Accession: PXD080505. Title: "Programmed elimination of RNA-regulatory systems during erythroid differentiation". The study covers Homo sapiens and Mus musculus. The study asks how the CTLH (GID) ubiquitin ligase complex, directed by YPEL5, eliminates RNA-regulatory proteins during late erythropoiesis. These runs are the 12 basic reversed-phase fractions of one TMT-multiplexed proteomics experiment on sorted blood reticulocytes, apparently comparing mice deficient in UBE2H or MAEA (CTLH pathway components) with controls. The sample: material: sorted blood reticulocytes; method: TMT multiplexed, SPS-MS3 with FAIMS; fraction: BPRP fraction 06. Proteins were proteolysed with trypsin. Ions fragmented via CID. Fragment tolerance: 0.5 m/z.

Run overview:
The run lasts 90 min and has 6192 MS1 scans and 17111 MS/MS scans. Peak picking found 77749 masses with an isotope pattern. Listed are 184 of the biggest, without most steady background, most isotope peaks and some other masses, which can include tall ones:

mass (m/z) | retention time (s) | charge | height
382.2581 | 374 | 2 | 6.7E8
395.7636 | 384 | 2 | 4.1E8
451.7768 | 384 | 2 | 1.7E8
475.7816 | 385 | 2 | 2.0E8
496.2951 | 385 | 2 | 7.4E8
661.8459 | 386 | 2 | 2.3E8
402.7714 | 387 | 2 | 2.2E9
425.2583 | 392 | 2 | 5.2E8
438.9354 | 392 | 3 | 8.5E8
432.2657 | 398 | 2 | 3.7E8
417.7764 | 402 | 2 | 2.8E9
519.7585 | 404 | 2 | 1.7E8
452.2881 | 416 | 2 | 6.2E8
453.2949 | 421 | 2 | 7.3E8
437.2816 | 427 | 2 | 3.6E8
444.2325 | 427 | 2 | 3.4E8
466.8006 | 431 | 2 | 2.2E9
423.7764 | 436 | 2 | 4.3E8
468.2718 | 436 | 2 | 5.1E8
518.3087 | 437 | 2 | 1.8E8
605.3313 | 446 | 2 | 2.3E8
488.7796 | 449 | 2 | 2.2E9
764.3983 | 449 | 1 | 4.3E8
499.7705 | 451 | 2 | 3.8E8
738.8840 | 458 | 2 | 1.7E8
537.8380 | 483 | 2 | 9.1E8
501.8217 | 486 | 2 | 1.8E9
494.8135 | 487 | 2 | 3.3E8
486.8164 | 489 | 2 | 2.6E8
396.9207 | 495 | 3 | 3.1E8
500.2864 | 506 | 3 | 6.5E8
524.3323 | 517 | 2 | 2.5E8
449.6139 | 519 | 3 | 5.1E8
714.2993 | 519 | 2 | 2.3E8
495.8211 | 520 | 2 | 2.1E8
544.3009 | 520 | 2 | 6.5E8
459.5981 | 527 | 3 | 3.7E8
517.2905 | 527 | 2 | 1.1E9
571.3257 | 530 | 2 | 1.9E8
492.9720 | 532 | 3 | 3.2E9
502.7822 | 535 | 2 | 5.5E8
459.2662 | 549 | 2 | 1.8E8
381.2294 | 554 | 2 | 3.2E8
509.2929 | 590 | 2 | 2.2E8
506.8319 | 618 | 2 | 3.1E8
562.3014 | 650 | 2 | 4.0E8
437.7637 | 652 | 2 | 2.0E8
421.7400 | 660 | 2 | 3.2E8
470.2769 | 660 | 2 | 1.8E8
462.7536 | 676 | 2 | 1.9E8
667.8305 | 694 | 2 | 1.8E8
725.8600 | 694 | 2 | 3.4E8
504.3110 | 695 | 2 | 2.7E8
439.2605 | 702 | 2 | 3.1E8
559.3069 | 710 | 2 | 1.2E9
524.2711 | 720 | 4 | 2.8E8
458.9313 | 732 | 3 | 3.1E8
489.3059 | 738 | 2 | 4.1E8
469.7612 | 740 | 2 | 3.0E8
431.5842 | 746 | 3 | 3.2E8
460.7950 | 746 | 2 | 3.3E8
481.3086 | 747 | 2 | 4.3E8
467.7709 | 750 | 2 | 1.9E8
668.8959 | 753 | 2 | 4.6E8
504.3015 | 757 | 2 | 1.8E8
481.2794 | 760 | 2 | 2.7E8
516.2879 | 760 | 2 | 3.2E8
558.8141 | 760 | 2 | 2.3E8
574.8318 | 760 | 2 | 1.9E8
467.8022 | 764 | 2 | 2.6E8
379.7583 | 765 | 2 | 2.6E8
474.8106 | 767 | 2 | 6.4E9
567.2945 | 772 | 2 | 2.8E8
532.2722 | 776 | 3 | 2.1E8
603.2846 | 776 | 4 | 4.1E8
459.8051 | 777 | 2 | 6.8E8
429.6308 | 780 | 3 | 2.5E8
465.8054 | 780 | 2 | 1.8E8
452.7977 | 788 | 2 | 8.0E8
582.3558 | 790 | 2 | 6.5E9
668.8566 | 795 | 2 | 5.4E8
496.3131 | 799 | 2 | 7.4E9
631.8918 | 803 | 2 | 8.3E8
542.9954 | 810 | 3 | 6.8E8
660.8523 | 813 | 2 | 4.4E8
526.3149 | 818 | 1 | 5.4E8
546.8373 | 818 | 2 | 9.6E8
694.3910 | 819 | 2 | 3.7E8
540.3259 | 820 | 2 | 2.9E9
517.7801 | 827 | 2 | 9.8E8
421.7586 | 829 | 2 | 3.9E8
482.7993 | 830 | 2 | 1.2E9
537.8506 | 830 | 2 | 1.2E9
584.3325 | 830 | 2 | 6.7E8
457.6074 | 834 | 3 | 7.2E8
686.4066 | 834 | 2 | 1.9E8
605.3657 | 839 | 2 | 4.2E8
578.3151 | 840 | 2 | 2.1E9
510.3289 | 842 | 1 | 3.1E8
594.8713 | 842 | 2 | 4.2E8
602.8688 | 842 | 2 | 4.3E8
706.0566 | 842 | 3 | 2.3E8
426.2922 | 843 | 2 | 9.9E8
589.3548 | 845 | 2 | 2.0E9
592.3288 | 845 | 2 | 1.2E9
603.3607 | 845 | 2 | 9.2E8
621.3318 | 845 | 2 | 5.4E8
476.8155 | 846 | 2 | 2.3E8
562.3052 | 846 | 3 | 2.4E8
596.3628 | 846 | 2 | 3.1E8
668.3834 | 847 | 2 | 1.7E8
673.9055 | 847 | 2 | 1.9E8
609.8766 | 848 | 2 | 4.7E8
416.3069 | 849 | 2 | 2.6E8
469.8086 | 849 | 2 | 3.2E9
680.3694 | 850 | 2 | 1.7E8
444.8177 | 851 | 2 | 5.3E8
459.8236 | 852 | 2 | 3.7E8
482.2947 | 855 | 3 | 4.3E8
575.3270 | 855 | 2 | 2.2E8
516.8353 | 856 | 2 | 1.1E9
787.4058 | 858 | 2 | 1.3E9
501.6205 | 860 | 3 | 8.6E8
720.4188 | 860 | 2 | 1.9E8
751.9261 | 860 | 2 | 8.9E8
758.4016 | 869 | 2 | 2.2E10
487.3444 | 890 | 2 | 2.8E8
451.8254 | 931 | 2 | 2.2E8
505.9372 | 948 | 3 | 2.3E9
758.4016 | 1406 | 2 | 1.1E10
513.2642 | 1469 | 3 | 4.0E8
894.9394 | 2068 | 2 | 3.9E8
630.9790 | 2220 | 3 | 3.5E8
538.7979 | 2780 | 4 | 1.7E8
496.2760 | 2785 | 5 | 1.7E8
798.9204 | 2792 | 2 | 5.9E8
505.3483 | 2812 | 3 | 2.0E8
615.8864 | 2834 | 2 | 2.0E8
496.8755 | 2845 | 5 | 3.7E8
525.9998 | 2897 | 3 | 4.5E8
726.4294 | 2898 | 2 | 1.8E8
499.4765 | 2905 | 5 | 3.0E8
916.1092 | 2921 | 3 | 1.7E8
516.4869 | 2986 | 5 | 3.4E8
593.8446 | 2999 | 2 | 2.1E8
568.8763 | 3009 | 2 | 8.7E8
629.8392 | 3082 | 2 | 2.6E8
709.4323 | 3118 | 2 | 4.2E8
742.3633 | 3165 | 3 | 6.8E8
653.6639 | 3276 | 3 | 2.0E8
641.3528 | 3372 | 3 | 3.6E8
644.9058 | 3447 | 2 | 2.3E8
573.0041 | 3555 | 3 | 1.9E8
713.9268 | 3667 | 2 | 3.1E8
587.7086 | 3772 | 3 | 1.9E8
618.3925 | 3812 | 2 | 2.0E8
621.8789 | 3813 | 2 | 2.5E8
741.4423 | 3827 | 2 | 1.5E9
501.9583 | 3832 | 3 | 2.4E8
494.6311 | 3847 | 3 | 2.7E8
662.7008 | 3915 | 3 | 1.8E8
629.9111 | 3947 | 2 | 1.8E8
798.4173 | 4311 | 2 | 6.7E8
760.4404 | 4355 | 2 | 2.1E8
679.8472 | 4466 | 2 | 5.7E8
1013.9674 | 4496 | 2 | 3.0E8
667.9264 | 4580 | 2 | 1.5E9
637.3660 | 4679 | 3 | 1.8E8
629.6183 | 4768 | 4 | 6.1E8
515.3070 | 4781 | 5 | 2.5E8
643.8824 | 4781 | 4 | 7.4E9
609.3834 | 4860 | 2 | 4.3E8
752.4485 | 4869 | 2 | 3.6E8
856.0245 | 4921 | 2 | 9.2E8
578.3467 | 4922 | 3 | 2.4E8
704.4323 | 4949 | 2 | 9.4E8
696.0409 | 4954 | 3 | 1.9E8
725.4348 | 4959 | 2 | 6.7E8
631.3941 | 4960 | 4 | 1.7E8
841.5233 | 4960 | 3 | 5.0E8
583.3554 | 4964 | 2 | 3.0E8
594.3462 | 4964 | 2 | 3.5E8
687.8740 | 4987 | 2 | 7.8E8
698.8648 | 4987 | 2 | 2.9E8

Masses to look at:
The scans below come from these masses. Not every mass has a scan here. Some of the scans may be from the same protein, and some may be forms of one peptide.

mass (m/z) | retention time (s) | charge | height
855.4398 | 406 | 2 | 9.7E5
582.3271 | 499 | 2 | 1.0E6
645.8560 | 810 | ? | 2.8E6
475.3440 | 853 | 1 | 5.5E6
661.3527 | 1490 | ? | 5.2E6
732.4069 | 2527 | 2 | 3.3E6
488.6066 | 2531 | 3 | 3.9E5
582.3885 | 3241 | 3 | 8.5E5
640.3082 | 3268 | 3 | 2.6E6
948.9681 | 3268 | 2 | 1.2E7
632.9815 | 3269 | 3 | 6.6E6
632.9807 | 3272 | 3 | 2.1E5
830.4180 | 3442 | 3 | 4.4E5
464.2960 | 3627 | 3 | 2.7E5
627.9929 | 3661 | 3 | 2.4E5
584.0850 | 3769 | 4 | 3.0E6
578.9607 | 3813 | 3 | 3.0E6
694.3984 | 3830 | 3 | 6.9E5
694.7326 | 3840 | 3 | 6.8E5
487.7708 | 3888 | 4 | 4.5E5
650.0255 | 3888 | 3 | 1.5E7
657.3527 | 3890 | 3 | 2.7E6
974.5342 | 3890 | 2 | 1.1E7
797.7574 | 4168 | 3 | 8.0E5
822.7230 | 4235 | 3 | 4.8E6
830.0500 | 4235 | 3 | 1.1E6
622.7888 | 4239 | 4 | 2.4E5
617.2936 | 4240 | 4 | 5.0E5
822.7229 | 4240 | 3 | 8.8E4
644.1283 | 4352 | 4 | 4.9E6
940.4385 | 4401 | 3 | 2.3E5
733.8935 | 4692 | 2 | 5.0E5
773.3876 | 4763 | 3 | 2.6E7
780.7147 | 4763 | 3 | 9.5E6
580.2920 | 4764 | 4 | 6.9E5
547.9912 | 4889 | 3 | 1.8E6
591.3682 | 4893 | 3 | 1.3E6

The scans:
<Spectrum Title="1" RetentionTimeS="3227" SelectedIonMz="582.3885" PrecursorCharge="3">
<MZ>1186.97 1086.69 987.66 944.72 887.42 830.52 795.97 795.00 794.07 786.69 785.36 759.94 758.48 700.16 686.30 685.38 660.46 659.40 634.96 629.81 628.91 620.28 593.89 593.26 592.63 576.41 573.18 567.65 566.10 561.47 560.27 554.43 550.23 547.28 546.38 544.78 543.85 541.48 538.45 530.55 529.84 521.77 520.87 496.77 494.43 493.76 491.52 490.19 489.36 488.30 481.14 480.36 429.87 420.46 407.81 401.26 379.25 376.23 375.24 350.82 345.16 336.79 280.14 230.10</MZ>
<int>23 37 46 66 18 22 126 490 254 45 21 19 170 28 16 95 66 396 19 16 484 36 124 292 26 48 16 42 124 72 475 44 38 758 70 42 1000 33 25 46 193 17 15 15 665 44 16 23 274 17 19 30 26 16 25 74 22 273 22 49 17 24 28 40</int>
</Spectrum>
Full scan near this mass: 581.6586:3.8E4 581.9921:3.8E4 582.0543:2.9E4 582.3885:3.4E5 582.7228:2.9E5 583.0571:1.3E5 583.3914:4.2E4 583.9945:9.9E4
Top hit: [+229.1629]-K[+229.1629]LTGEVVALK[+229.1629] (secure, 99%)
Annotation:
b6++: 543.85
b5++: 494.43
b8++: 628.91
y3: 560.27
y4: 659.40
b7++: 593.26
y2: 489.36
y1: 376.23
y5: 758.48
b9++: 685.38
b3++: 401.26
y4 13C: 660.46
b2++: 350.82
b5: 987.66
b6: 1086.69
b4++: 429.87
y2 13C: 490.19
a4: 830.52

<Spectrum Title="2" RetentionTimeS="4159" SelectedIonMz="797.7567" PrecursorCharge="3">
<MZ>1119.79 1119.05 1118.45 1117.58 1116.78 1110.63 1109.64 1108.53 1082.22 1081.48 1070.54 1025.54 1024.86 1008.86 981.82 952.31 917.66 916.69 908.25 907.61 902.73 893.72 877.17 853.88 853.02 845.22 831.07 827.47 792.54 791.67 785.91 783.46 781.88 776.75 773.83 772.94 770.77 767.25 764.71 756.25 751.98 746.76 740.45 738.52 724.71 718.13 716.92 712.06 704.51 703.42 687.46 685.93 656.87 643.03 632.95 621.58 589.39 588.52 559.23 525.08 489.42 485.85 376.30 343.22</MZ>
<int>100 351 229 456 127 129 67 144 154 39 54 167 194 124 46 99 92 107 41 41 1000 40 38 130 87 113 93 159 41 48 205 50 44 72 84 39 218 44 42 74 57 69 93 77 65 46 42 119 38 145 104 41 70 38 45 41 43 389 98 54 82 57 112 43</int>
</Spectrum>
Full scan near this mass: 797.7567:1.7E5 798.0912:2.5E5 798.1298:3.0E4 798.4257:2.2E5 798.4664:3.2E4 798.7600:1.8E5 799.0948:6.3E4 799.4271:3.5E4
Top hit: not identified

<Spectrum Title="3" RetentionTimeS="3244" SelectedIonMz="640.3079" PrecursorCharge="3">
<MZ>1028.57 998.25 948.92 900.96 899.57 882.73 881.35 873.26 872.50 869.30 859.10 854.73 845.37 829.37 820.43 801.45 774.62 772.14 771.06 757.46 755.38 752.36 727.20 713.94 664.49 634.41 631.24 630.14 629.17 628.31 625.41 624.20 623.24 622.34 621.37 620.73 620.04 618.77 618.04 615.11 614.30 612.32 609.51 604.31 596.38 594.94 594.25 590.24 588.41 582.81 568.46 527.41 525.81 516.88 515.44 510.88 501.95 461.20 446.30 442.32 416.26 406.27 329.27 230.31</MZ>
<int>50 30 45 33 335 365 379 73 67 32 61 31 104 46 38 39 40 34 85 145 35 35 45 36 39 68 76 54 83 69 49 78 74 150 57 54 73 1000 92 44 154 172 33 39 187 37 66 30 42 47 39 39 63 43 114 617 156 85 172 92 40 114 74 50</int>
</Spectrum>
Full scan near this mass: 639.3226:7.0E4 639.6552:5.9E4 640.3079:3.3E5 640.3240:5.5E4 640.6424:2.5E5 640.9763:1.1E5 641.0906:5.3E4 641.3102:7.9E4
Top hit: [+229.1629]-WVVIGDENYGEGSSR and a sodium ion in place of a proton (+21.982 Da), position not fixed by the fragments (probable, 90%)
Annotation:
y9++: 510.88
b6: 899.57
b3-H2O or y6-H2O: 596.38
y8++: 446.30
y9-H2O++: 501.95
y6: 614.30
b11++: 757.46
b2: 515.44
y4: 406.27
b7: 1028.57
y6 13C: 615.11
b1: 416.26
y10++: 568.46
y14++: 752.36

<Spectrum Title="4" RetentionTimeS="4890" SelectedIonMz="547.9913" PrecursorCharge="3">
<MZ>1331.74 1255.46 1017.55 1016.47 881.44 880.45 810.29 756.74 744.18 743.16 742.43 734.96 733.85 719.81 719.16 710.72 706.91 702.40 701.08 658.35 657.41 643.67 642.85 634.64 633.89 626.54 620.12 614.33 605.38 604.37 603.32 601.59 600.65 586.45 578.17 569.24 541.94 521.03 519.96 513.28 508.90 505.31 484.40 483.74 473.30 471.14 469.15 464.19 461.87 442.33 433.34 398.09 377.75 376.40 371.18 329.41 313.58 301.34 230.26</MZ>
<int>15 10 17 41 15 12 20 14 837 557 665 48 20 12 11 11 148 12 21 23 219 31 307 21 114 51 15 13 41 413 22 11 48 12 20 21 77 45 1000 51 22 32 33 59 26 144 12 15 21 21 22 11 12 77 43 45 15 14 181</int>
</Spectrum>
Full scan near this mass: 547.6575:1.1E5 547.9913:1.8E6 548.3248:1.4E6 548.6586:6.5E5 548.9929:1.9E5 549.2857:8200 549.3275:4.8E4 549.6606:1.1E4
Top hit: [+229.1629]-VLALAGFDVEK[+229.1629] with a sodium ion in place of a proton (+21.982 Da) (unlocalised) (probable, 90%)
Annotation:
b8++: 519.96
y3: 604.37
y10++: 657.41
b10++: 633.89
y1: 376.40
b4: 626.54
b3: 513.28
b1: 329.41
y4++: 371.18
y3 13C: 605.38
y7: 1016.47
y2: 505.31
y6++: 473.30
y7++: 508.90
b9++: 569.24
b2: 442.33
y7 13C: 1017.55

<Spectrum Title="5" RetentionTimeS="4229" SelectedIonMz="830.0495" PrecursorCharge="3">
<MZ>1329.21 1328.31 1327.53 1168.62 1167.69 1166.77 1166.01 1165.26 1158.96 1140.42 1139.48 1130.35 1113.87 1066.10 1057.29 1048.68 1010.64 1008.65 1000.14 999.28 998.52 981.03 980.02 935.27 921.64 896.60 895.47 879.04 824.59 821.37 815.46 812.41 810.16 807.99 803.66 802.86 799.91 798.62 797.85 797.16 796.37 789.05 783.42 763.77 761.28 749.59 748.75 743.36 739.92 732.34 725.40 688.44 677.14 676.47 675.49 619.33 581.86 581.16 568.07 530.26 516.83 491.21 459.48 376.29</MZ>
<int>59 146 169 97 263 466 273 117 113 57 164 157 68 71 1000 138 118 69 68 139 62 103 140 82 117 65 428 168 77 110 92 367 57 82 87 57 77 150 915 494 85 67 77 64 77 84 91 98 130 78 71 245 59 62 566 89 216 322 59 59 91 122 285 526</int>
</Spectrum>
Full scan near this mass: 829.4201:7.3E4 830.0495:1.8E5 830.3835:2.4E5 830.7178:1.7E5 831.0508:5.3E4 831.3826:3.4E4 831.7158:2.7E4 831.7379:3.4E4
Top hit: [+229.1629]-GNEFFC[+57.0215]EVDEDYIQDK[+229.1629] + a sodium ion in place of a proton (+21.982 Da) (site open) (probable, 90%)
Annotation:
b15++: 1057.29
b9++: 675.49
y1: 376.29
b11++: 797.16
y5: 895.47
y9++: 688.44
b12++: 879.04
y7: 1139.48
y13++: 980.02
b14++: 999.28
b10++: 739.92
y2: 491.21
y6: 1010.64
y3: 619.33
a5: 796.37
b13++: 935.27
y4: 732.34
y5 13C: 896.60
b4: 677.14
b3: 530.26
y7 13C: 1140.42

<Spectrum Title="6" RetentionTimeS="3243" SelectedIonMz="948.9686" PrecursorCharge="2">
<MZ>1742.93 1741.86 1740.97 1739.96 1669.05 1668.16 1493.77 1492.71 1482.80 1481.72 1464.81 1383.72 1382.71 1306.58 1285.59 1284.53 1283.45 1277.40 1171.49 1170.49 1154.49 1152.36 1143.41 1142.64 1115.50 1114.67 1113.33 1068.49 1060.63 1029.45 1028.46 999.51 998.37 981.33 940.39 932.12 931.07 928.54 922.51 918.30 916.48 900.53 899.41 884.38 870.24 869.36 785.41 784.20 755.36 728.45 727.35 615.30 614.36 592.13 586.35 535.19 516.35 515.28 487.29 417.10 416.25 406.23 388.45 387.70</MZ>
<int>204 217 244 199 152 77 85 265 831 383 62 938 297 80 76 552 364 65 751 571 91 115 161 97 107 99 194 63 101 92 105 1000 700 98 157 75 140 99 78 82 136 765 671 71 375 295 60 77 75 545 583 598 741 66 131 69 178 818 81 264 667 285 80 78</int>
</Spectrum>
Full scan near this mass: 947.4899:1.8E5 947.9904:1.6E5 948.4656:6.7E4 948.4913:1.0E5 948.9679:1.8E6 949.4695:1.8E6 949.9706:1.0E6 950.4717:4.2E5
Compared with scan 3, this peptide measures about 21.98 Da lighter. Shared peaks include scan 3's b1, b2, b6, b7 and y4. Shifted by that mass: scan 3's y6 to 592.13.
Top hit: [+229.1629]-WVVIGDENYGEGSSR (secure, 99%)
Annotation:
b2: 515.28
b3: 614.36
y9: 998.37
b6: 899.41
b1: 416.25
b4: 727.35
y11: 1170.49
y14: 1481.72
y12: 1283.45
y13: 1382.71
y8: 869.36
y4: 406.23
b1 13C: 417.10
y10: 1113.33
b2 13C: 516.35
a3: 586.35
y11-H2O: 1152.36
b7: 1028.46
y9-NH3: 981.33
b8: 1142.64
a2: 487.29
y7: 755.36
y5: 535.19
y6: 592.13

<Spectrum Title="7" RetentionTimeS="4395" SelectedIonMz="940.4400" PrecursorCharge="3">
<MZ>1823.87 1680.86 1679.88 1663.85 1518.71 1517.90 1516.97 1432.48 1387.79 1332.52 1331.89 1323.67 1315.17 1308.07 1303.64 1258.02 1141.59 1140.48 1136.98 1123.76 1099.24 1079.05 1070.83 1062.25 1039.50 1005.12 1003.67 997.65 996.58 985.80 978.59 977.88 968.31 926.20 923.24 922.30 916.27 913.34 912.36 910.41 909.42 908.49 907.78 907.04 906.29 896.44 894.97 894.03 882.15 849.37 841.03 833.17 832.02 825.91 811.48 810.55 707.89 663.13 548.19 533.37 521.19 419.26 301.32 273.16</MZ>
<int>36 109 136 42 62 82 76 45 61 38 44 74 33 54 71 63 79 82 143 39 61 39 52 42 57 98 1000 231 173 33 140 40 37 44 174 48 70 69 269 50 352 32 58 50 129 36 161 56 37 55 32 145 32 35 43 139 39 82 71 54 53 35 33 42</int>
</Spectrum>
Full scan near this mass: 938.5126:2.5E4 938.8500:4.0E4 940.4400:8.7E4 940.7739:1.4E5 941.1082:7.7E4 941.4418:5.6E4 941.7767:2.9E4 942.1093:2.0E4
Top hit: [+229.1629]-GFVYNVSPYMEYHPGGEDELMR (secure, 99%)
Annotation:
y9: 1003.67
b6 or b13++: 909.42
y15++: 912.36
b7: 996.58
b18++: 1136.98
b7-H2O: 978.59
b5: 810.55
b12: 1679.88
y8: 906.29
b12 13C: 1680.86
y10: 1140.48
y5: 663.13
b11 13C: 1517.90
b11: 1516.97
y11: 1303.64
y4: 548.19
b10: 1387.79
y7: 849.37
b3: 533.37
y12: 1432.48
b5 13C: 811.48
b17++: 1079.05
y12-H2O++: 707.89
y15: 1823.87
y3: 419.26

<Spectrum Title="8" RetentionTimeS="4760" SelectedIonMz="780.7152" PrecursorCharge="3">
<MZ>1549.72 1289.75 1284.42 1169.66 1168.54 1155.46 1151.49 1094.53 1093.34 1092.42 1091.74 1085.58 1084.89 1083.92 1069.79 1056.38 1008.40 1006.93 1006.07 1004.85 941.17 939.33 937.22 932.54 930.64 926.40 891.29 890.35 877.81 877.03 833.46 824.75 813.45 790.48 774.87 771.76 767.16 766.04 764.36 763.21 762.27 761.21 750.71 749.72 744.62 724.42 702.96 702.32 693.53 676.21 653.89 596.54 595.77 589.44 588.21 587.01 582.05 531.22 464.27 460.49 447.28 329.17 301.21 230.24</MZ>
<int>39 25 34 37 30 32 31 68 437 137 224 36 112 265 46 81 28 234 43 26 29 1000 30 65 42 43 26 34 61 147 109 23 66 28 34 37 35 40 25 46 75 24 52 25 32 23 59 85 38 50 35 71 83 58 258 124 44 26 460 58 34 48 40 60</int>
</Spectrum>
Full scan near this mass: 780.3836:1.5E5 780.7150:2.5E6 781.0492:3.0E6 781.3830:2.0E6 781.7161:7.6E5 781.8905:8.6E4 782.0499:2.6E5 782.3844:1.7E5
Top hit: no reliable match

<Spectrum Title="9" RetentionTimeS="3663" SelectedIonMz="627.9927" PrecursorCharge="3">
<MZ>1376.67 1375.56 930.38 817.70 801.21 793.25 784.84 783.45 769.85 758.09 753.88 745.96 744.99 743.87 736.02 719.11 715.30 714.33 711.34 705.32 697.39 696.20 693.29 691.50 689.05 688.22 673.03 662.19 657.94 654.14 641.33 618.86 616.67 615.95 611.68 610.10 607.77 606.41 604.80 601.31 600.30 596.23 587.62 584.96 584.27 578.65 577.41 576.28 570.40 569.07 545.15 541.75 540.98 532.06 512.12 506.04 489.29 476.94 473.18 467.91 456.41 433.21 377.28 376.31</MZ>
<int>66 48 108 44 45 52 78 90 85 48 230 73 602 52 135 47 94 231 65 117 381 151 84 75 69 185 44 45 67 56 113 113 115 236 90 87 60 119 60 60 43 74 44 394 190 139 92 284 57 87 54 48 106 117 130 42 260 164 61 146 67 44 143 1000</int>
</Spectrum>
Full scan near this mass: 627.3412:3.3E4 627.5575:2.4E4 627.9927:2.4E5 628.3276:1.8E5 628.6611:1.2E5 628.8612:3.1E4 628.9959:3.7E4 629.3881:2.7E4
Top hit: ETLEQLSEFNDSLK[+229.1629] (secure, 99%)
Annotation:
y1: 376.31
b13-H2O++: 744.99
y8++: 584.96
b12++: 697.39
y3: 576.28
y2: 489.29
b6: 714.33
b13++: 753.88
b12-H2O++: 688.22
y6++: 476.94
y1 13C: 377.28
y10++: 705.32
y9++: 641.33
b8: 930.38
b6 13C: 715.30
y3 13C: 577.41
y11++: 769.85
y4: 691.50
b10++: 596.23
b4: 473.18
b5: 601.31
b12-H2O: 1375.56
b7: 801.21

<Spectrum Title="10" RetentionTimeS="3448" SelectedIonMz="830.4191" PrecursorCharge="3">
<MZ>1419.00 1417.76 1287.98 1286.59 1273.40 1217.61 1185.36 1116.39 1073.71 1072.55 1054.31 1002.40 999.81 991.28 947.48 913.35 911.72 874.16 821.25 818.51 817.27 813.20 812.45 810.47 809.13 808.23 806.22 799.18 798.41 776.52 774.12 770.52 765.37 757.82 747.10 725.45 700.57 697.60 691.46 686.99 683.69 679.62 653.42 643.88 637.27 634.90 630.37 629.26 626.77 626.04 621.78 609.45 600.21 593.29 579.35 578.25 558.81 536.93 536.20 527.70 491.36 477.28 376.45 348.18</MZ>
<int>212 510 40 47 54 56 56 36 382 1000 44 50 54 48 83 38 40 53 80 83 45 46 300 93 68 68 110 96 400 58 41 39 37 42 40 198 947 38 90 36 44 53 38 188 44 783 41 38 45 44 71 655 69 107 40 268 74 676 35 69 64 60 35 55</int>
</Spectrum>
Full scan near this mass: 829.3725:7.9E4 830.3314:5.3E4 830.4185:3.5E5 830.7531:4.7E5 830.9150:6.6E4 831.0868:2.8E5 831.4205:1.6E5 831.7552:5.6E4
Top hit: [+229.1629]-LQENC[+57.0215]GANTSLPYSFSDK[+229.1629] (secure, 99%)
Annotation:
y7: 1072.55
b11-H2O++: 700.57
y7++: 536.93
b9++: 609.45
b11: 1417.76
y7 13C: 1073.71
y5: 812.45
y3: 578.25
y4: 725.45
b10-H2O++: 643.88
y8++: 593.29
b15-H2O++: 947.48
y2: 491.36
b9: 1217.61
b7: 1002.40
b10-H2O: 1286.59
y3 13C: 579.35
b6-H2O: 913.35
b8: 1116.39
y1: 376.45

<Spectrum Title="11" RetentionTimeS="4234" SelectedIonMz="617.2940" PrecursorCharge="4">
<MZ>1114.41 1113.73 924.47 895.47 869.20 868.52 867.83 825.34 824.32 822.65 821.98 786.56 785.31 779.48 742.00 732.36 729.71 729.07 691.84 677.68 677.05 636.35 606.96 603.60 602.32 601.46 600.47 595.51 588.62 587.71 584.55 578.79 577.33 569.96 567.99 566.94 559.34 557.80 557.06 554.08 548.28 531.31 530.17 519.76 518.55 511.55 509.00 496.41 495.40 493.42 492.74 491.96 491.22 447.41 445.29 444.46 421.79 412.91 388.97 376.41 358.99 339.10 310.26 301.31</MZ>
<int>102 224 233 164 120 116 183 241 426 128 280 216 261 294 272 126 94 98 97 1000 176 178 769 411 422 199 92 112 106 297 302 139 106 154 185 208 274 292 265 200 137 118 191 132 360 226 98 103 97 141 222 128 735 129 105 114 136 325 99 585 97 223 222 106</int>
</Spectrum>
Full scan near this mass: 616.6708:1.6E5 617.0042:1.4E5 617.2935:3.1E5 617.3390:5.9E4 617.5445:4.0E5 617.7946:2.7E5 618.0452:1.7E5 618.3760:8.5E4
Relative to scan 5, the neutral mass is about 21.98 Da lighter. Recurring here: scan 5's y1, y2 and y4. Moved by the same mass, divided by the ion's charge: that scan's b10++ to 729.07, b11++ to 786.56, b13++ to 924.47, y9++ to 677.68.
Top hit: [+229.1629]-GNEFFC[+57.0215]EVDEDYIQDK[+229.1629] (secure, 99%)
Annotation:
y9++: 677.68
b8++: 606.96
y2: 491.22
y1: 376.41
b5: 824.32
b5++: 412.91
y11++: 821.98
y10++: 742.00
b5 13C: 825.34
b13++: 924.47
b7: 1113.73
b11++: 786.56
y3-H2O: 601.46
y5 or y12++: 895.47
y4: 732.36
b10++: 729.07

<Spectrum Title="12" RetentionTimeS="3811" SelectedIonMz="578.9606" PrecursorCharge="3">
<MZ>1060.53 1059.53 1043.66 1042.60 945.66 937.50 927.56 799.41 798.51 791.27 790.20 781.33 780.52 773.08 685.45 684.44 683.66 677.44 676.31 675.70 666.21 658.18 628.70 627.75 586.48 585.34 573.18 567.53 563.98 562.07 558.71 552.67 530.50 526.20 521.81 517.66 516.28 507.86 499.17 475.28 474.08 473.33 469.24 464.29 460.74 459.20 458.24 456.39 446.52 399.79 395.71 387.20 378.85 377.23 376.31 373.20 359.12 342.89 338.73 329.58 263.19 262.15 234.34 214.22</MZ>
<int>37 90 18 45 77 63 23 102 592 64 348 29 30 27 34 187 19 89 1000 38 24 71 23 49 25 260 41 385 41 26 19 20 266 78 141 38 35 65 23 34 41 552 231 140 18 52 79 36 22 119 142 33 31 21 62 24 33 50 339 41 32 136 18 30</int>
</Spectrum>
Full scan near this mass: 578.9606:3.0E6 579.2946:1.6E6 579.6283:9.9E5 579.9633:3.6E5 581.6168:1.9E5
Top hit: [+229.1629]-ILEVNFNPDC[+57.0215]ER (secure, 99%)
Annotation:
y5: 676.31
b5: 798.51
b6++: 473.33
b3-H2O or y9-NH3++: 567.53
y6: 790.20
y5++: 338.73
b7++: 530.50
b3: 585.34
y7++: 469.24
b4: 684.44
y6++: 395.71
y3: 464.29
b5++: 399.79
b5 13C: 799.41
b7: 1059.53
y5 13C: 677.44
y8++: 526.20
b6: 945.66
y5-H2O: 658.18
y6 13C: 791.27
y7: 937.50
b7 13C: 1060.53
b2: 456.39
b4 13C: 685.45
b5-H2O: 780.52
b3 13C: 586.48
b6-H2O: 927.56

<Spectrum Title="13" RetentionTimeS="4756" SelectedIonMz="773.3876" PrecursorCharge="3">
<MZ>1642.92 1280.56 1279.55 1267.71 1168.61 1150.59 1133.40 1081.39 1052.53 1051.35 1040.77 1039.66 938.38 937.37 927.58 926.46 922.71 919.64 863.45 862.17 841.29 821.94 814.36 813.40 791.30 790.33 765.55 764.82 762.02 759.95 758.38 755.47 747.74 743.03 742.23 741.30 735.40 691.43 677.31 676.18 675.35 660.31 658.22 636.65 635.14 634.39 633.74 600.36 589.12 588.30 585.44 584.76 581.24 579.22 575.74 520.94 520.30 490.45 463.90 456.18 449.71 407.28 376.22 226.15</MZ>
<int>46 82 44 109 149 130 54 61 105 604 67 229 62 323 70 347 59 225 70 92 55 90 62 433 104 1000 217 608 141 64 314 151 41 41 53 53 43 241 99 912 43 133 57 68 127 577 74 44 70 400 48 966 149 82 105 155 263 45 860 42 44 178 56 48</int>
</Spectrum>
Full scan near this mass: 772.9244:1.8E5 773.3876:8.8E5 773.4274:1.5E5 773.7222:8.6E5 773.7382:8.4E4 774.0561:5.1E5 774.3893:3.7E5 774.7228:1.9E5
Relative to scan 12, this peptide measures about 583.28 Da heavier. Shared peaks include that scan's y5, y6 and y7. Moved by the same mass, divided by the ion's charge: scan 12's b2 to 1039.66 (b7 here), b3 to 1168.61 (b8 here), b4 to 1267.71 (b9 here), b5++ to 691.43 (b10++ here), b6++ to 764.82 (b11++ here).
Top hit: [+229.1629]-VMQPQILEVNFNPDC[+57.0215]ER (secure, 99%)
Annotation:
y6: 790.33
b8++: 584.76
y5: 676.18
b6++: 463.90
b11++: 764.82
y8: 1051.35
b9++: 634.39
b5: 813.40
b3: 588.30
b6: 926.46
y7: 937.37
b7++: 520.30
b10++: 691.43
b7: 1039.66
b5++: 407.28
b8: 1168.61
b8-H2O or y9: 1150.59
b9: 1267.71
y8 13C: 1052.53
y9++ or b8-H2O++: 575.74
y6 13C: 791.30
y5 13C: 677.31
b12++: 821.94
y4: 579.22
b6 13C: 927.58
b3 13C: 589.12
b7 13C: 1040.77
y7 13C: 938.38
b5 13C: 814.36
y5-H2O: 658.22
y9-NH3: 1133.40
b12: 1642.92
y10: 1279.55

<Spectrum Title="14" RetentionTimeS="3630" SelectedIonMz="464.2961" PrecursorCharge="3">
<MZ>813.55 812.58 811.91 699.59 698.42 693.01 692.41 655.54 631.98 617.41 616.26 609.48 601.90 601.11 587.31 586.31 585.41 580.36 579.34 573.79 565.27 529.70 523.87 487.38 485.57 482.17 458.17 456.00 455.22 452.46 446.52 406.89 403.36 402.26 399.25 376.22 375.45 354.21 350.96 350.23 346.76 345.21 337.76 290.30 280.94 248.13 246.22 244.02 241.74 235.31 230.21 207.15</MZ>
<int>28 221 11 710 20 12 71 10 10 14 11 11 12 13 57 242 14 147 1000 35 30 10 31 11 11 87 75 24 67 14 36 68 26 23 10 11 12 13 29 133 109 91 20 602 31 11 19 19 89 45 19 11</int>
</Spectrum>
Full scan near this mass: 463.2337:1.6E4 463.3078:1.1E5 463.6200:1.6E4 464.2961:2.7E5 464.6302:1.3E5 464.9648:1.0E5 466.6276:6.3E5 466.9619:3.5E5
Top hit: [+229.1629]-GLSVIIPHVAR (secure, 99%)
Annotation:
y5: 579.34
b5: 699.59
y5++: 290.30
b4: 586.31
b6: 812.58
y5 13C: 580.36
b5++: 350.23
y6++: 346.76
y3: 345.21
y4++: 241.74
y4: 482.17
y6: 692.41
b6++: 406.89
b7++: 455.22
b4 13C: 587.31
b7-H2O++: 446.52
b8++: 523.87
b6 13C: 813.55
y7++: 403.36

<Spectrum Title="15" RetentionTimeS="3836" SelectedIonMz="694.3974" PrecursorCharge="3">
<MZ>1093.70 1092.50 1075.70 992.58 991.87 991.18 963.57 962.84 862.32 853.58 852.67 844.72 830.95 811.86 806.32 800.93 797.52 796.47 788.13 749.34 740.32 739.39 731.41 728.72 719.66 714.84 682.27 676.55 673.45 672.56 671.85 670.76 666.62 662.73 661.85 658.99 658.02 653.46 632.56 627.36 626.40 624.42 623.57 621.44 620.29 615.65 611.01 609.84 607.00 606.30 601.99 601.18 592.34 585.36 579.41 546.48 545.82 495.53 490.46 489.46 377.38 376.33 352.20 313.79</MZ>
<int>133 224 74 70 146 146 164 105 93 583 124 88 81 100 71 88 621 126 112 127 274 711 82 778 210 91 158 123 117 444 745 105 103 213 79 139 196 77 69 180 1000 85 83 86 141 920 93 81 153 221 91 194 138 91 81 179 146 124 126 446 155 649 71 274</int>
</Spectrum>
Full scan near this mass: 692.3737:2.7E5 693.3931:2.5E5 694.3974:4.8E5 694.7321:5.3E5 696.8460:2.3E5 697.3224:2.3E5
Top hit: [+229.1629]-FQDIEETHLIHIK[+229.1629] (secure, 99%)
Annotation:
y3: 626.40
b8++: 615.65
b10++: 728.72
b9++: 671.85
y4: 739.39
y1: 376.33
y2: 489.46
y3++: 313.79
y4 13C: 740.32
b7: 1092.50
y3 13C: 627.36
y7++: 545.82
b3: 620.29
a3: 592.34
b7 13C: 1093.70
y2 13C: 490.46
y6++: 495.53
y5: 852.67
b11-H2O++: 788.13
b5: 862.32
y10++: 731.41
b7-NH3: 1075.70

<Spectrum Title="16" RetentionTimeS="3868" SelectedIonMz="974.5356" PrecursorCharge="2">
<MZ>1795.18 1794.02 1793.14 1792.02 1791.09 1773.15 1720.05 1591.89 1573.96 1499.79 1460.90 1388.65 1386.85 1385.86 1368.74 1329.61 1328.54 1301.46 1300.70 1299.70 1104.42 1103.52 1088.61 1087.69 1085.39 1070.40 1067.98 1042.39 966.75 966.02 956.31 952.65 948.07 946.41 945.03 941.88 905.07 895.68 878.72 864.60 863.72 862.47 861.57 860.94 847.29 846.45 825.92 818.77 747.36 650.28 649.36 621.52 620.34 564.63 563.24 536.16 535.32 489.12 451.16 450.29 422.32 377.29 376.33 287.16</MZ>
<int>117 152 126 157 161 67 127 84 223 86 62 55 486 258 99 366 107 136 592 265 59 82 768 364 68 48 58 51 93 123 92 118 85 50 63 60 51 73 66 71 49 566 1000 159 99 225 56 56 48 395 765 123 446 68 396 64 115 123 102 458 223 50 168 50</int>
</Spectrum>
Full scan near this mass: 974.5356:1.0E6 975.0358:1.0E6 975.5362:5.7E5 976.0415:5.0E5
Top hit: [+229.1629]-GYLGPEQLPDC[+57.0215]LK[+229.1629] (secure, 99%)
Annotation:
y5: 861.57
y3: 649.36
y5 13C: 862.47
b2: 450.29
b4: 620.34
b3: 563.24
y3 13C: 650.28
b8: 1087.69
b10: 1299.70
y10: 1385.86
b6: 846.45
a2: 422.32
y1: 376.33
y2: 489.12
b4 13C: 621.52
a3: 535.32
y9: 1328.54
b2 13C: 451.16
y10-NH3: 1368.74
b6 13C: 847.29
b1: 287.16
y1 13C: 377.29
a7: 946.41
b8-NH3: 1070.40
y4-NH3: 747.36

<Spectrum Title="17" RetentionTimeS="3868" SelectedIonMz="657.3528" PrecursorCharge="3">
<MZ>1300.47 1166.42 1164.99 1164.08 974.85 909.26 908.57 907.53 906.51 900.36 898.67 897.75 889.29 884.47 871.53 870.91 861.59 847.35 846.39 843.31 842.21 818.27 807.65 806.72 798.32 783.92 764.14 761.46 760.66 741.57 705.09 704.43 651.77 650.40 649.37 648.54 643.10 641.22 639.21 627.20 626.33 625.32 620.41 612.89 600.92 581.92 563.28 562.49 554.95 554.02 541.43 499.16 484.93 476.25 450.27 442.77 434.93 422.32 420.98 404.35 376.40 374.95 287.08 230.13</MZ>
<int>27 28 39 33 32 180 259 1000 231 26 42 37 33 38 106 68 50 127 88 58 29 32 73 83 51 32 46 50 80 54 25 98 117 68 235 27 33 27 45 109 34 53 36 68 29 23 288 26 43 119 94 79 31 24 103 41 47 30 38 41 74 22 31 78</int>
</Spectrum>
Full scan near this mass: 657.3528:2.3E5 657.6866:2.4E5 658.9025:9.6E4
Top hit: unknown

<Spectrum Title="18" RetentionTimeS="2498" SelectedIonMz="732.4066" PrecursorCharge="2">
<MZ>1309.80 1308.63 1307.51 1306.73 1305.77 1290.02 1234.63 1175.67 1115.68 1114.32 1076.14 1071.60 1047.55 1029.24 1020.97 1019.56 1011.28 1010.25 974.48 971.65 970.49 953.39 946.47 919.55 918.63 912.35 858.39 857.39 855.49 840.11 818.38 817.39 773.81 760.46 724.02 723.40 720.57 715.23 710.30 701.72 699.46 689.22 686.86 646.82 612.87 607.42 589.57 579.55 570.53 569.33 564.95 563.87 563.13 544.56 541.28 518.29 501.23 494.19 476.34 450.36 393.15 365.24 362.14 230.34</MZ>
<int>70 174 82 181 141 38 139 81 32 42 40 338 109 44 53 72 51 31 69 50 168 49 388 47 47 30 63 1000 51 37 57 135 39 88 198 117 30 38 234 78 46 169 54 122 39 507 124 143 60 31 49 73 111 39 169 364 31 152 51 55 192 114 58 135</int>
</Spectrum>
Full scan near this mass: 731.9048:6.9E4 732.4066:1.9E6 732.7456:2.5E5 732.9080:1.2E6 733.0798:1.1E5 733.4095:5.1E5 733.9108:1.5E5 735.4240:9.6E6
Top hit: [+229.1629]-YTLPLETQNR (secure, 99%)
Annotation:
y7: 857.39
b3: 607.42
b6: 946.47
y4: 518.29
y9: 1071.60
b1: 393.15
y8: 970.49
b2: 494.19
b5: 817.39
parent-H2O++: 723.40
a1: 365.24
b7: 1047.55
y6: 760.46
b8: 1175.67
a7: 1019.56
y7 13C: 858.39
b5 13C: 818.38
b2-H2O: 476.34
y8 13C: 971.65
y8-NH3: 953.39
y4-NH3: 501.23

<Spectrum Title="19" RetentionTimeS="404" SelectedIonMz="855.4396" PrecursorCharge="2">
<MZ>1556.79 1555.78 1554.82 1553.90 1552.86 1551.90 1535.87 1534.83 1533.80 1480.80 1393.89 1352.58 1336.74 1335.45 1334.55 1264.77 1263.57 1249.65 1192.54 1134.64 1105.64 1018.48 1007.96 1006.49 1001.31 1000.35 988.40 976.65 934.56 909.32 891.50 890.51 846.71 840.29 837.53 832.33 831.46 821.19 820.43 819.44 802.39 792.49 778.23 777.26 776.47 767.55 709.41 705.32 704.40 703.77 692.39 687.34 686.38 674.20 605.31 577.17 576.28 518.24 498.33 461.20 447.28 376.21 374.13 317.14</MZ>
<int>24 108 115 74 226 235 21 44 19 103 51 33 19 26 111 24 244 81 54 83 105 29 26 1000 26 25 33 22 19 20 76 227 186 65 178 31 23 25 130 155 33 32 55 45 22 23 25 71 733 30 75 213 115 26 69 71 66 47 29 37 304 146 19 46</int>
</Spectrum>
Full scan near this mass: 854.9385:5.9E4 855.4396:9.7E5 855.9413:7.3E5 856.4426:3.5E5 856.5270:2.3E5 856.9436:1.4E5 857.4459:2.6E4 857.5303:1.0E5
Top hit: [+229.1629]-SGSGSSQADQEAK[+229.1629] (secure, 99%)
Annotation:
b9: 1006.49
y4: 704.40
y2: 447.28
b11: 1263.57
y6: 890.51
y4-NH3: 687.34
parent-H2O++: 846.71
y5: 819.44
y1: 376.21
y4-H2O: 686.38
b12: 1334.55
y8: 1105.64
b10: 1134.64
y10: 1249.65
b8: 891.50
b6: 692.39
y4 13C: 705.32
b5: 605.31
y3: 576.28
y9: 1192.54
b4: 518.24
b1: 317.14
b3: 461.20
b9-H2O: 988.40
a7: 792.49
y7: 1018.48
b12 13C: 1335.45
y11: 1336.74

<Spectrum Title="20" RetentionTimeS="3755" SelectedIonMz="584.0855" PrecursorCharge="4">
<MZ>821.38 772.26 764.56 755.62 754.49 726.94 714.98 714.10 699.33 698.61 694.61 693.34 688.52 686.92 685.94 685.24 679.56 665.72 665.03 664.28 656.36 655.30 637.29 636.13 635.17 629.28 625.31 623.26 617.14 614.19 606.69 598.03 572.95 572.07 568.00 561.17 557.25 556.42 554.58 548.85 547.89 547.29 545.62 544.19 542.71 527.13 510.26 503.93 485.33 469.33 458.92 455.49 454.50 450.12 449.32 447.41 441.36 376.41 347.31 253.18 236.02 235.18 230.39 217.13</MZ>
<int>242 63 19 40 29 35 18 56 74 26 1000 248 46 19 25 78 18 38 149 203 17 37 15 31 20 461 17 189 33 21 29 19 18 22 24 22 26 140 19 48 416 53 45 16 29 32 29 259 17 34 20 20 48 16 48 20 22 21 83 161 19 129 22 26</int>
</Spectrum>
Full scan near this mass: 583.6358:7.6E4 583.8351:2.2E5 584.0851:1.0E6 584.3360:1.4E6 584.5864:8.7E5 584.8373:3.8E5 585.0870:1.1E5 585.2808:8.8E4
Top hit: [+229.1629]-AALAHPFFQDVTK[+229.1629]PVPH (secure, 99%)
Annotation:
b15+++: 694.61
b13+++: 629.28
y12+++: 547.89
y7++: 503.93
b5: 693.34
y12++: 821.38
b10++: 664.28
y2: 253.18
b4: 556.42
y2-H2O: 235.18
b5++: 347.31
b11++: 714.10
y4: 449.32
b4 13C: 557.25
y4 13C: 450.12

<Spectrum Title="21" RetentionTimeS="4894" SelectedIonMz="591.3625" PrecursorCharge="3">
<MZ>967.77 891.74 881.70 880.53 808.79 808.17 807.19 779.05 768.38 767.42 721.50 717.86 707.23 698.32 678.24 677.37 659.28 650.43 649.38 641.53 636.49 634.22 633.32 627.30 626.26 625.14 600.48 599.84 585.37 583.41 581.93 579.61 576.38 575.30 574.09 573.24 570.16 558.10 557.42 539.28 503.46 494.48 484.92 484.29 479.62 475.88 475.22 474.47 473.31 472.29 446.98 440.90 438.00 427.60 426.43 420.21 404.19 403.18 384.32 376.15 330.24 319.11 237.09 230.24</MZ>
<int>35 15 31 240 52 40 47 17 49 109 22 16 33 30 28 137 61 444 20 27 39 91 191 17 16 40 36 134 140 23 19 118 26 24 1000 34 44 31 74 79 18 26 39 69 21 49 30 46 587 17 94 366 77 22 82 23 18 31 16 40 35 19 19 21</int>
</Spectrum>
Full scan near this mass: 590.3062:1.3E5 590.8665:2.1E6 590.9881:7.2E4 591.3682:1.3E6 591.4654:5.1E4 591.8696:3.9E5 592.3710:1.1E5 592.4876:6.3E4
Top hit: [+229.1629]-TIIPLISQCTPK[+229.1629] (secure, 99%)
Annotation:
y2: 473.31
b10++: 650.43
b6++: 440.90
b6: 880.53
parent-H2O+++: 585.37
y4: 677.37
b5: 767.42
y6++: 446.98
b3: 557.42
b7++: 484.29
b5 13C: 768.38
y2 13C: 474.47
y1: 376.15
y5++: 403.18
b6 13C: 881.70
y4 13C: 678.24
y11++: 721.50

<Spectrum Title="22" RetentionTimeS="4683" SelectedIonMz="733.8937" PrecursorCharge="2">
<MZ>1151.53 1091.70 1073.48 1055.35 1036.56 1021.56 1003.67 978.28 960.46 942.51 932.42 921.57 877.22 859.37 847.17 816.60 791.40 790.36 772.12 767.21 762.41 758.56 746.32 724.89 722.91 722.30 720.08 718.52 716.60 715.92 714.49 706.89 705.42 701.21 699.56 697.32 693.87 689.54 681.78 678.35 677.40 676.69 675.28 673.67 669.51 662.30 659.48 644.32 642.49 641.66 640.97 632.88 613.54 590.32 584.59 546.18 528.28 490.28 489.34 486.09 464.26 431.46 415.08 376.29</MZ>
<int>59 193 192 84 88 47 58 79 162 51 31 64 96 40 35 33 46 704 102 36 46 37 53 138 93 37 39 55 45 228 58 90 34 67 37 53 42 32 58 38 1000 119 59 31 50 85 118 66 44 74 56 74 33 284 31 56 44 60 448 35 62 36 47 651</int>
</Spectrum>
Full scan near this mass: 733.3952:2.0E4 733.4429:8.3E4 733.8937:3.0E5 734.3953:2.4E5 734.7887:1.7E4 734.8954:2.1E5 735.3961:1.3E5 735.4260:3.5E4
Top hit: MALDDMISTLK[+229.1629] (secure, 99%)
Annotation:
y4: 677.40
y5 or b7: 790.36
y1: 376.29
y2: 489.34
y3: 590.32
b10: 1091.70
b10-H2O: 1073.48
b9-H2O: 960.46
parent-H2O++: 724.89
y4-H2O or y10-H2O++: 659.48
b7-H2O: 772.12
b8: 877.22
y7: 1036.56
b9: 978.28
y6: 921.57
y2 13C: 490.28
y8: 1151.53
b5: 546.18
b5-H2O: 528.28
b8-H2O: 859.37
y4 13C: 678.35

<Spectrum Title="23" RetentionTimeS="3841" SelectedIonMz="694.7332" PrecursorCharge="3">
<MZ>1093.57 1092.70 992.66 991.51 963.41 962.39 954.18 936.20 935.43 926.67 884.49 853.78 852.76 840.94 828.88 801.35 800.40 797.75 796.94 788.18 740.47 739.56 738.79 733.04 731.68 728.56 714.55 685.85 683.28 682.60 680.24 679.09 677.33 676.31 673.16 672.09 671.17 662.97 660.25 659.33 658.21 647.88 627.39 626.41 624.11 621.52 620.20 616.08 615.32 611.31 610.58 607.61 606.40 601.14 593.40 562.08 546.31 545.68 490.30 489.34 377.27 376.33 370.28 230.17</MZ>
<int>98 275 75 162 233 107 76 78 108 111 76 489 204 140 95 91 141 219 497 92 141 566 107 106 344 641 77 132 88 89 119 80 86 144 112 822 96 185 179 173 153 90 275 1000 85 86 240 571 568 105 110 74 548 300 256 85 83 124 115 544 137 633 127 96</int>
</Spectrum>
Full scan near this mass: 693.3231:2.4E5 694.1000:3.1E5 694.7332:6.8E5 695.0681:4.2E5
Top hit: [+229.1629]-FQDIEETHLIHIK[+229.1629] as its M+1 isotope (secure, 99%)
Annotation:
y3: 626.41
b9++: 672.09
b10++: 728.56
y1: 376.33
b8++: 615.32
y4: 739.56
b8-H2O++: 606.40
y2: 489.34
b11++: 796.94
b12++: 853.78
y10++: 731.68
y3 13C: 627.39
b7: 1092.70
y5 or y12++: 852.76
b9-H2O++: 662.97
b6: 991.51
y4 13C: 740.47
y4++: 370.28
y2 13C: 490.30
y8++: 610.58
b7 13C: 1093.57
b6 13C: 992.66

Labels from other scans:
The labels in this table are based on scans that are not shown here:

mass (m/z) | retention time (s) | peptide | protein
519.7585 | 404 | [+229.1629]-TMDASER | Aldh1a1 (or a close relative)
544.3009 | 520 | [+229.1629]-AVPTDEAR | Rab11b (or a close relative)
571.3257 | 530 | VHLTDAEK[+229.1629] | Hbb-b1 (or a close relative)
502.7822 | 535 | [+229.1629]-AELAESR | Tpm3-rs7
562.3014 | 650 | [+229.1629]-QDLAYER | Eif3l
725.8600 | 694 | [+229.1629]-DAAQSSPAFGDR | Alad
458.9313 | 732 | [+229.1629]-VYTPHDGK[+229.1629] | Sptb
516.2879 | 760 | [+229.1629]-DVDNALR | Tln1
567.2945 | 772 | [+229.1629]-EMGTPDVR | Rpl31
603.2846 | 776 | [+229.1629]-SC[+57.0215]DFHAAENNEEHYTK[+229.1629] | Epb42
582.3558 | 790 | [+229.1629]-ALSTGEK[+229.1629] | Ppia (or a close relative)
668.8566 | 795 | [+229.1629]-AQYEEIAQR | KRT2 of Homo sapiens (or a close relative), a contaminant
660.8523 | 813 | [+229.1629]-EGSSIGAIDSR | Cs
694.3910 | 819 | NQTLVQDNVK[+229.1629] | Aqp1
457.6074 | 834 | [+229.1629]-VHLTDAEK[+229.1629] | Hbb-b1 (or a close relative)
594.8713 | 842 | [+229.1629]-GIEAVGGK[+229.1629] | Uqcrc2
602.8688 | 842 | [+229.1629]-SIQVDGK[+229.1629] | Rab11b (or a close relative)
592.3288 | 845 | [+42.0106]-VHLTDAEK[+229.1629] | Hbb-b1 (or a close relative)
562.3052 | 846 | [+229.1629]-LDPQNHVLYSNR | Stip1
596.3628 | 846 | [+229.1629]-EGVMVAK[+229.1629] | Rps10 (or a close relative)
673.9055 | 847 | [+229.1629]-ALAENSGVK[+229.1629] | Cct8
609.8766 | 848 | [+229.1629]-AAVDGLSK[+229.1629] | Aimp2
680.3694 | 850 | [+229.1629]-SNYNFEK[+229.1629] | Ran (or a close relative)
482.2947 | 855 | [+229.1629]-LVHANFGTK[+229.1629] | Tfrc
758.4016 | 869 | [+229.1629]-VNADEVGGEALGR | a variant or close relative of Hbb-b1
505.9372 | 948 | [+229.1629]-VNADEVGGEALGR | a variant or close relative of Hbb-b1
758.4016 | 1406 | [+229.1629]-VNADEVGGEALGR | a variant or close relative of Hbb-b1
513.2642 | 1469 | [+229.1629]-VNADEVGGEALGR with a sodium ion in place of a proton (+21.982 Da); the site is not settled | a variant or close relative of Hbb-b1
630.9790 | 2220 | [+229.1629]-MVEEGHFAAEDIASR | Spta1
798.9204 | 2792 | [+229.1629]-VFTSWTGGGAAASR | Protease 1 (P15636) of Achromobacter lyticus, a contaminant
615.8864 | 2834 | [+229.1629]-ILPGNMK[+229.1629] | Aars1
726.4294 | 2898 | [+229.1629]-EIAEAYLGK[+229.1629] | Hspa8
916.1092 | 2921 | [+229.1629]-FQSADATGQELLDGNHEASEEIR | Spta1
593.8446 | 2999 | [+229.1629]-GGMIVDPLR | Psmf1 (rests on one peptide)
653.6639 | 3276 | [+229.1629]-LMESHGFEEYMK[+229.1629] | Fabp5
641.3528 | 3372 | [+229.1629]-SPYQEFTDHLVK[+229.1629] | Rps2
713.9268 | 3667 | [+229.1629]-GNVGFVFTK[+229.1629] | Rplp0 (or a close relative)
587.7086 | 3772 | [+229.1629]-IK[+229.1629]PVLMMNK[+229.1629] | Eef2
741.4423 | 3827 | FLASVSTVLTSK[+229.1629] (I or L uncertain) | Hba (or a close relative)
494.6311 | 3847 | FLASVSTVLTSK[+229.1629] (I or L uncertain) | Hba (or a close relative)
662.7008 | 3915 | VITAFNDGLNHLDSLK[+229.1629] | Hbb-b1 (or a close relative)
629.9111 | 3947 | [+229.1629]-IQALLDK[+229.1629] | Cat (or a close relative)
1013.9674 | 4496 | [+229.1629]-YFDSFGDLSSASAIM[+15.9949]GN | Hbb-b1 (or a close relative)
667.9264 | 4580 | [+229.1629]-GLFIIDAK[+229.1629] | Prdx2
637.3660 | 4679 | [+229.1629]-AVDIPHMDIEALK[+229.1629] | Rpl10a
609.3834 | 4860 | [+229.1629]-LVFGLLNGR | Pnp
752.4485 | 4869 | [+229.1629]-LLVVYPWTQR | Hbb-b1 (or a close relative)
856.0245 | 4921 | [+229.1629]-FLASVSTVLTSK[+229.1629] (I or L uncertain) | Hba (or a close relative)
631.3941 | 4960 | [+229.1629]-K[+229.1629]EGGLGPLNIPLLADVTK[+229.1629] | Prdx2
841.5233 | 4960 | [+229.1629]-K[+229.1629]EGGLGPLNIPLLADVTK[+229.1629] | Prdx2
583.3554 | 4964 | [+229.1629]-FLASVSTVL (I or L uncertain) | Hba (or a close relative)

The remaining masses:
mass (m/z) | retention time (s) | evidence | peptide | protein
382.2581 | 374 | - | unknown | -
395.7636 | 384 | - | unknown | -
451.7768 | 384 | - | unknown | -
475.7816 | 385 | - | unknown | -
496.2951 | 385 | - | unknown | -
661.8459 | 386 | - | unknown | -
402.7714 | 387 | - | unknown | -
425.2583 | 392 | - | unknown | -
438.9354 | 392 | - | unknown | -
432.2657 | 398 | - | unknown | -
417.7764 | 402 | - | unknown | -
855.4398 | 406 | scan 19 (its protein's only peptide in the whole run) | [+229.1629]-SGSGSSQADQEAK[+229.1629] | Ube2j1 (rests on one peptide)
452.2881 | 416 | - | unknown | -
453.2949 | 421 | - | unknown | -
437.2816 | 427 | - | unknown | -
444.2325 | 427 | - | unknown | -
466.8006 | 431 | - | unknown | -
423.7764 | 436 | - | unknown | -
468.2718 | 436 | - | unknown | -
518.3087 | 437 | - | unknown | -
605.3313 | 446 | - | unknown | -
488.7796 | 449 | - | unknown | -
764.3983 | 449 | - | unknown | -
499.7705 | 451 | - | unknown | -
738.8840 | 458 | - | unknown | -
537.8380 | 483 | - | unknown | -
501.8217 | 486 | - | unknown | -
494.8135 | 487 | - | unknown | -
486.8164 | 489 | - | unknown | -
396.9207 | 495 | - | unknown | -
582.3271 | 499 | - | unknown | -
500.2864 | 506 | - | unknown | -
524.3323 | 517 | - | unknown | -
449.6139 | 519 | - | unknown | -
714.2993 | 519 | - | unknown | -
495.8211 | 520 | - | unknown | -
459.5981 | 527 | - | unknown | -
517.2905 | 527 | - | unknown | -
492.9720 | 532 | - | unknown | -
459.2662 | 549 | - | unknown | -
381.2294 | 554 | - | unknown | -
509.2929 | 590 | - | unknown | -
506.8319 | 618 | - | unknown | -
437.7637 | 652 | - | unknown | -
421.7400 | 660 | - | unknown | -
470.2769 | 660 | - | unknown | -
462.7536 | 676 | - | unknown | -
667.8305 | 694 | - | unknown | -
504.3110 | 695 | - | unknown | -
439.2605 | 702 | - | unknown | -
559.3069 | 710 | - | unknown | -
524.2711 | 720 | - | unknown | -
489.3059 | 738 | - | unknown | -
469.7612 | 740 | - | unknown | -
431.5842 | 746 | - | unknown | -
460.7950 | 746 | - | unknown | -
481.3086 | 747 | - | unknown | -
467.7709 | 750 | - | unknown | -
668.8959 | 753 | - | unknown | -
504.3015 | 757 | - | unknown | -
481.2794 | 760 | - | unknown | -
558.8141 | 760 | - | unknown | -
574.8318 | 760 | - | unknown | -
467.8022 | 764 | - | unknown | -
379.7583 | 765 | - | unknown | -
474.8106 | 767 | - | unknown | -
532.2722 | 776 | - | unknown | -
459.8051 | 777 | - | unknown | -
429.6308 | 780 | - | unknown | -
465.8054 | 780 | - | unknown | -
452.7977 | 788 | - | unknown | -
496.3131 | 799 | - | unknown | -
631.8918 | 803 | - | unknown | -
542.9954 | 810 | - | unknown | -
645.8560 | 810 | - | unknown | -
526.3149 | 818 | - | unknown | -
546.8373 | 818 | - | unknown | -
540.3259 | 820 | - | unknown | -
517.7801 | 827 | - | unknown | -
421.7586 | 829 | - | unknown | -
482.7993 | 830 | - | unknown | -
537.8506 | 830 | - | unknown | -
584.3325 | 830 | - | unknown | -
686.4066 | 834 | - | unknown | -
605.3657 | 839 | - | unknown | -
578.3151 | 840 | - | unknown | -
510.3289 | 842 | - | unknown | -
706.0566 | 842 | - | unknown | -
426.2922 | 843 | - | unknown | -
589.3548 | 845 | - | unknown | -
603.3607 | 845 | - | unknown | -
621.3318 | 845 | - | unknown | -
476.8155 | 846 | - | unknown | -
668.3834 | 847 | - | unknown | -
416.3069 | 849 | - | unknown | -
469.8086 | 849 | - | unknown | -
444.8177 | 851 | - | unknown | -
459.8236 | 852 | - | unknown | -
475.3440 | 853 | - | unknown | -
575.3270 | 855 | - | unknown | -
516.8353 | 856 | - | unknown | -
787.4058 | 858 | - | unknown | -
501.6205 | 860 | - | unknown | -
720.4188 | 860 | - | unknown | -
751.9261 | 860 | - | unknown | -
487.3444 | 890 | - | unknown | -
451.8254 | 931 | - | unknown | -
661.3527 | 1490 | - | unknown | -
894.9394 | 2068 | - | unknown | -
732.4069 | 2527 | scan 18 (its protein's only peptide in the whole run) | [+229.1629]-YTLPLETQNR | Tom1l1 (rests on one peptide)
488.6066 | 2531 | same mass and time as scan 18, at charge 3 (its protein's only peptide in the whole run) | [+229.1629]-YTLPLETQNR | Tom1l1 (rests on one peptide)
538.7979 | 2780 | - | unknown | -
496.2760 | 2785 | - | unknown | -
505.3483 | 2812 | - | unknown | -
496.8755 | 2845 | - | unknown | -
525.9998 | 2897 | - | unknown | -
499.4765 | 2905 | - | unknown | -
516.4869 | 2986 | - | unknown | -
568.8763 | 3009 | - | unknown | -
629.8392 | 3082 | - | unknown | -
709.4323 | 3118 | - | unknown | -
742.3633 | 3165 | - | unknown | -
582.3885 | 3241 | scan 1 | [+229.1629]-K[+229.1629]LTGEVVALK[+229.1629] | Cdk2
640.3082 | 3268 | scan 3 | [+229.1629]-WVVIGDENYGEGSSR with a sodium ion in place of a proton (+21.982 Da); the site is not settled | Aco2
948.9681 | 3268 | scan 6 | [+229.1629]-WVVIGDENYGEGSSR | Aco2
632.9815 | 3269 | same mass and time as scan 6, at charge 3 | [+229.1629]-WVVIGDENYGEGSSR | Aco2
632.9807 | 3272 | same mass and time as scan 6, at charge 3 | [+229.1629]-WVVIGDENYGEGSSR | Aco2
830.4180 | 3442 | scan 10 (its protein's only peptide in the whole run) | [+229.1629]-LQENC[+57.0215]GANTSLPYSFSDK[+229.1629] | Gen1 (rests on one peptide)
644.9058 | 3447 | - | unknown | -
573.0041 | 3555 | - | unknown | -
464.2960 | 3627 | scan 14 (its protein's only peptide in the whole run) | [+229.1629]-GLSVIIPHVAR | Lrrc14 (rests on one peptide)
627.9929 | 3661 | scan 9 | ETLEQLSEFNDSLK[+229.1629] | Lzic
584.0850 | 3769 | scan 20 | [+229.1629]-AALAHPFFQDVTK[+229.1629]PVPH | Cdk2
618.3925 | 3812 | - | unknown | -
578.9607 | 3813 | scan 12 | [+229.1629]-ILEVNFNPDC[+57.0215]ER | Ttll12
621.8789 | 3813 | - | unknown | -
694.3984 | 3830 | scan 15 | [+229.1629]-FQDIEETHLIHIK[+229.1629] | Fcho2
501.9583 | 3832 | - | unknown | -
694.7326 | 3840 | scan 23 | [+229.1629]-FQDIEETHLIHIK[+229.1629] as its M+1 isotope | Fcho2
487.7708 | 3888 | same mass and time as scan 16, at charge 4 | [+229.1629]-GYLGPEQLPDC[+57.0215]LK[+229.1629] | Mdh2
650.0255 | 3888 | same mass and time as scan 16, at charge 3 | [+229.1629]-GYLGPEQLPDC[+57.0215]LK[+229.1629] | Mdh2
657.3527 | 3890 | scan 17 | unknown | -
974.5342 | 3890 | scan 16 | [+229.1629]-GYLGPEQLPDC[+57.0215]LK[+229.1629] | Mdh2
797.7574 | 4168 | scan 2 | unknown | -
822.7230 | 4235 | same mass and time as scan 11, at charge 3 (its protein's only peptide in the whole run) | [+229.1629]-GNEFFC[+57.0215]EVDEDYIQDK[+229.1629] | Csnk2b (rests on one peptide)
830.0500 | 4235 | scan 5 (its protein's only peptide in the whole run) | [+229.1629]-GNEFFC[+57.0215]EVDEDYIQDK[+229.1629], carrying a sodium ion in place of a proton (+21.982 Da) at an undetermined site | Csnk2b (rests on one peptide)
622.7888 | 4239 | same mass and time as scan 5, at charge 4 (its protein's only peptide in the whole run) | [+229.1629]-GNEFFC[+57.0215]EVDEDYIQDK[+229.1629] + a sodium ion in place of a proton (+21.982 Da) (site open) | Csnk2b (rests on one peptide)
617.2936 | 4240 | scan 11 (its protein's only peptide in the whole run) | [+229.1629]-GNEFFC[+57.0215]EVDEDYIQDK[+229.1629] | Csnk2b (rests on one peptide)
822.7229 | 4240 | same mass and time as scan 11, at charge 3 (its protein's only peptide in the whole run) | [+229.1629]-GNEFFC[+57.0215]EVDEDYIQDK[+229.1629] | Csnk2b (rests on one peptide)
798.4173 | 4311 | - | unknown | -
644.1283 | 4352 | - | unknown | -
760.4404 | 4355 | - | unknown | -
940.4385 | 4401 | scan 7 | [+229.1629]-GFVYNVSPYMEYHPGGEDELMR | Cyb5r4
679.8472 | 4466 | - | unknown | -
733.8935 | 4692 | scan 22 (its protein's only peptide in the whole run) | MALDDMISTLK[+229.1629] | Cct3 (rests on one peptide)
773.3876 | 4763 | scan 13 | [+229.1629]-VMQPQILEVNFNPDC[+57.0215]ER | Ttll12
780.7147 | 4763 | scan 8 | unknown | -
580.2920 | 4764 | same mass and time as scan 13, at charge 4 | [+229.1629]-VMQPQILEVNFNPDC[+57.0215]ER | Ttll12
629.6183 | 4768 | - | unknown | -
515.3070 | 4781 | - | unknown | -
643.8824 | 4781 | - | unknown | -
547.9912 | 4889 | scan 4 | [+229.1629]-VLALAGFDVEK[+229.1629] with a sodium ion in place of a proton (+21.982 Da); the site is not settled | Lzic
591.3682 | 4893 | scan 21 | [+229.1629]-TIIPLISQCTPK[+229.1629] | Mdh2
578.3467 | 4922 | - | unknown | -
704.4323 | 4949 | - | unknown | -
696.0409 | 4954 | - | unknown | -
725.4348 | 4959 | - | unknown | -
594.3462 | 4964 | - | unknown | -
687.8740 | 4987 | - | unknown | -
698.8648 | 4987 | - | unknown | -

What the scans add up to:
- Scans 1 and 20: 2 peptides of Cyclin-dependent kinase 2 (Cdk2, P97377). These scans cover residues 24-33 and 327-343 of its 346 residues.
- Scans 4 and 9: 2 peptides of Protein LZIC (Lzic, Q8K3C3). These scans cover residues 48-61 and 177-187 of its 190 residues.
- Scans 12 and 13: 2 peptides of Tubulin--tyrosine ligase-like protein 12 (Ttll12, Q3UDE2). These scans cover residues 593-609 of its 639 residues.
- Scans 16 and 21: 2 peptides of Malate dehydrogenase, mitochondrial (Mdh2, P08249). These scans cover residues 79-91 and 204-215 of its 338 residues.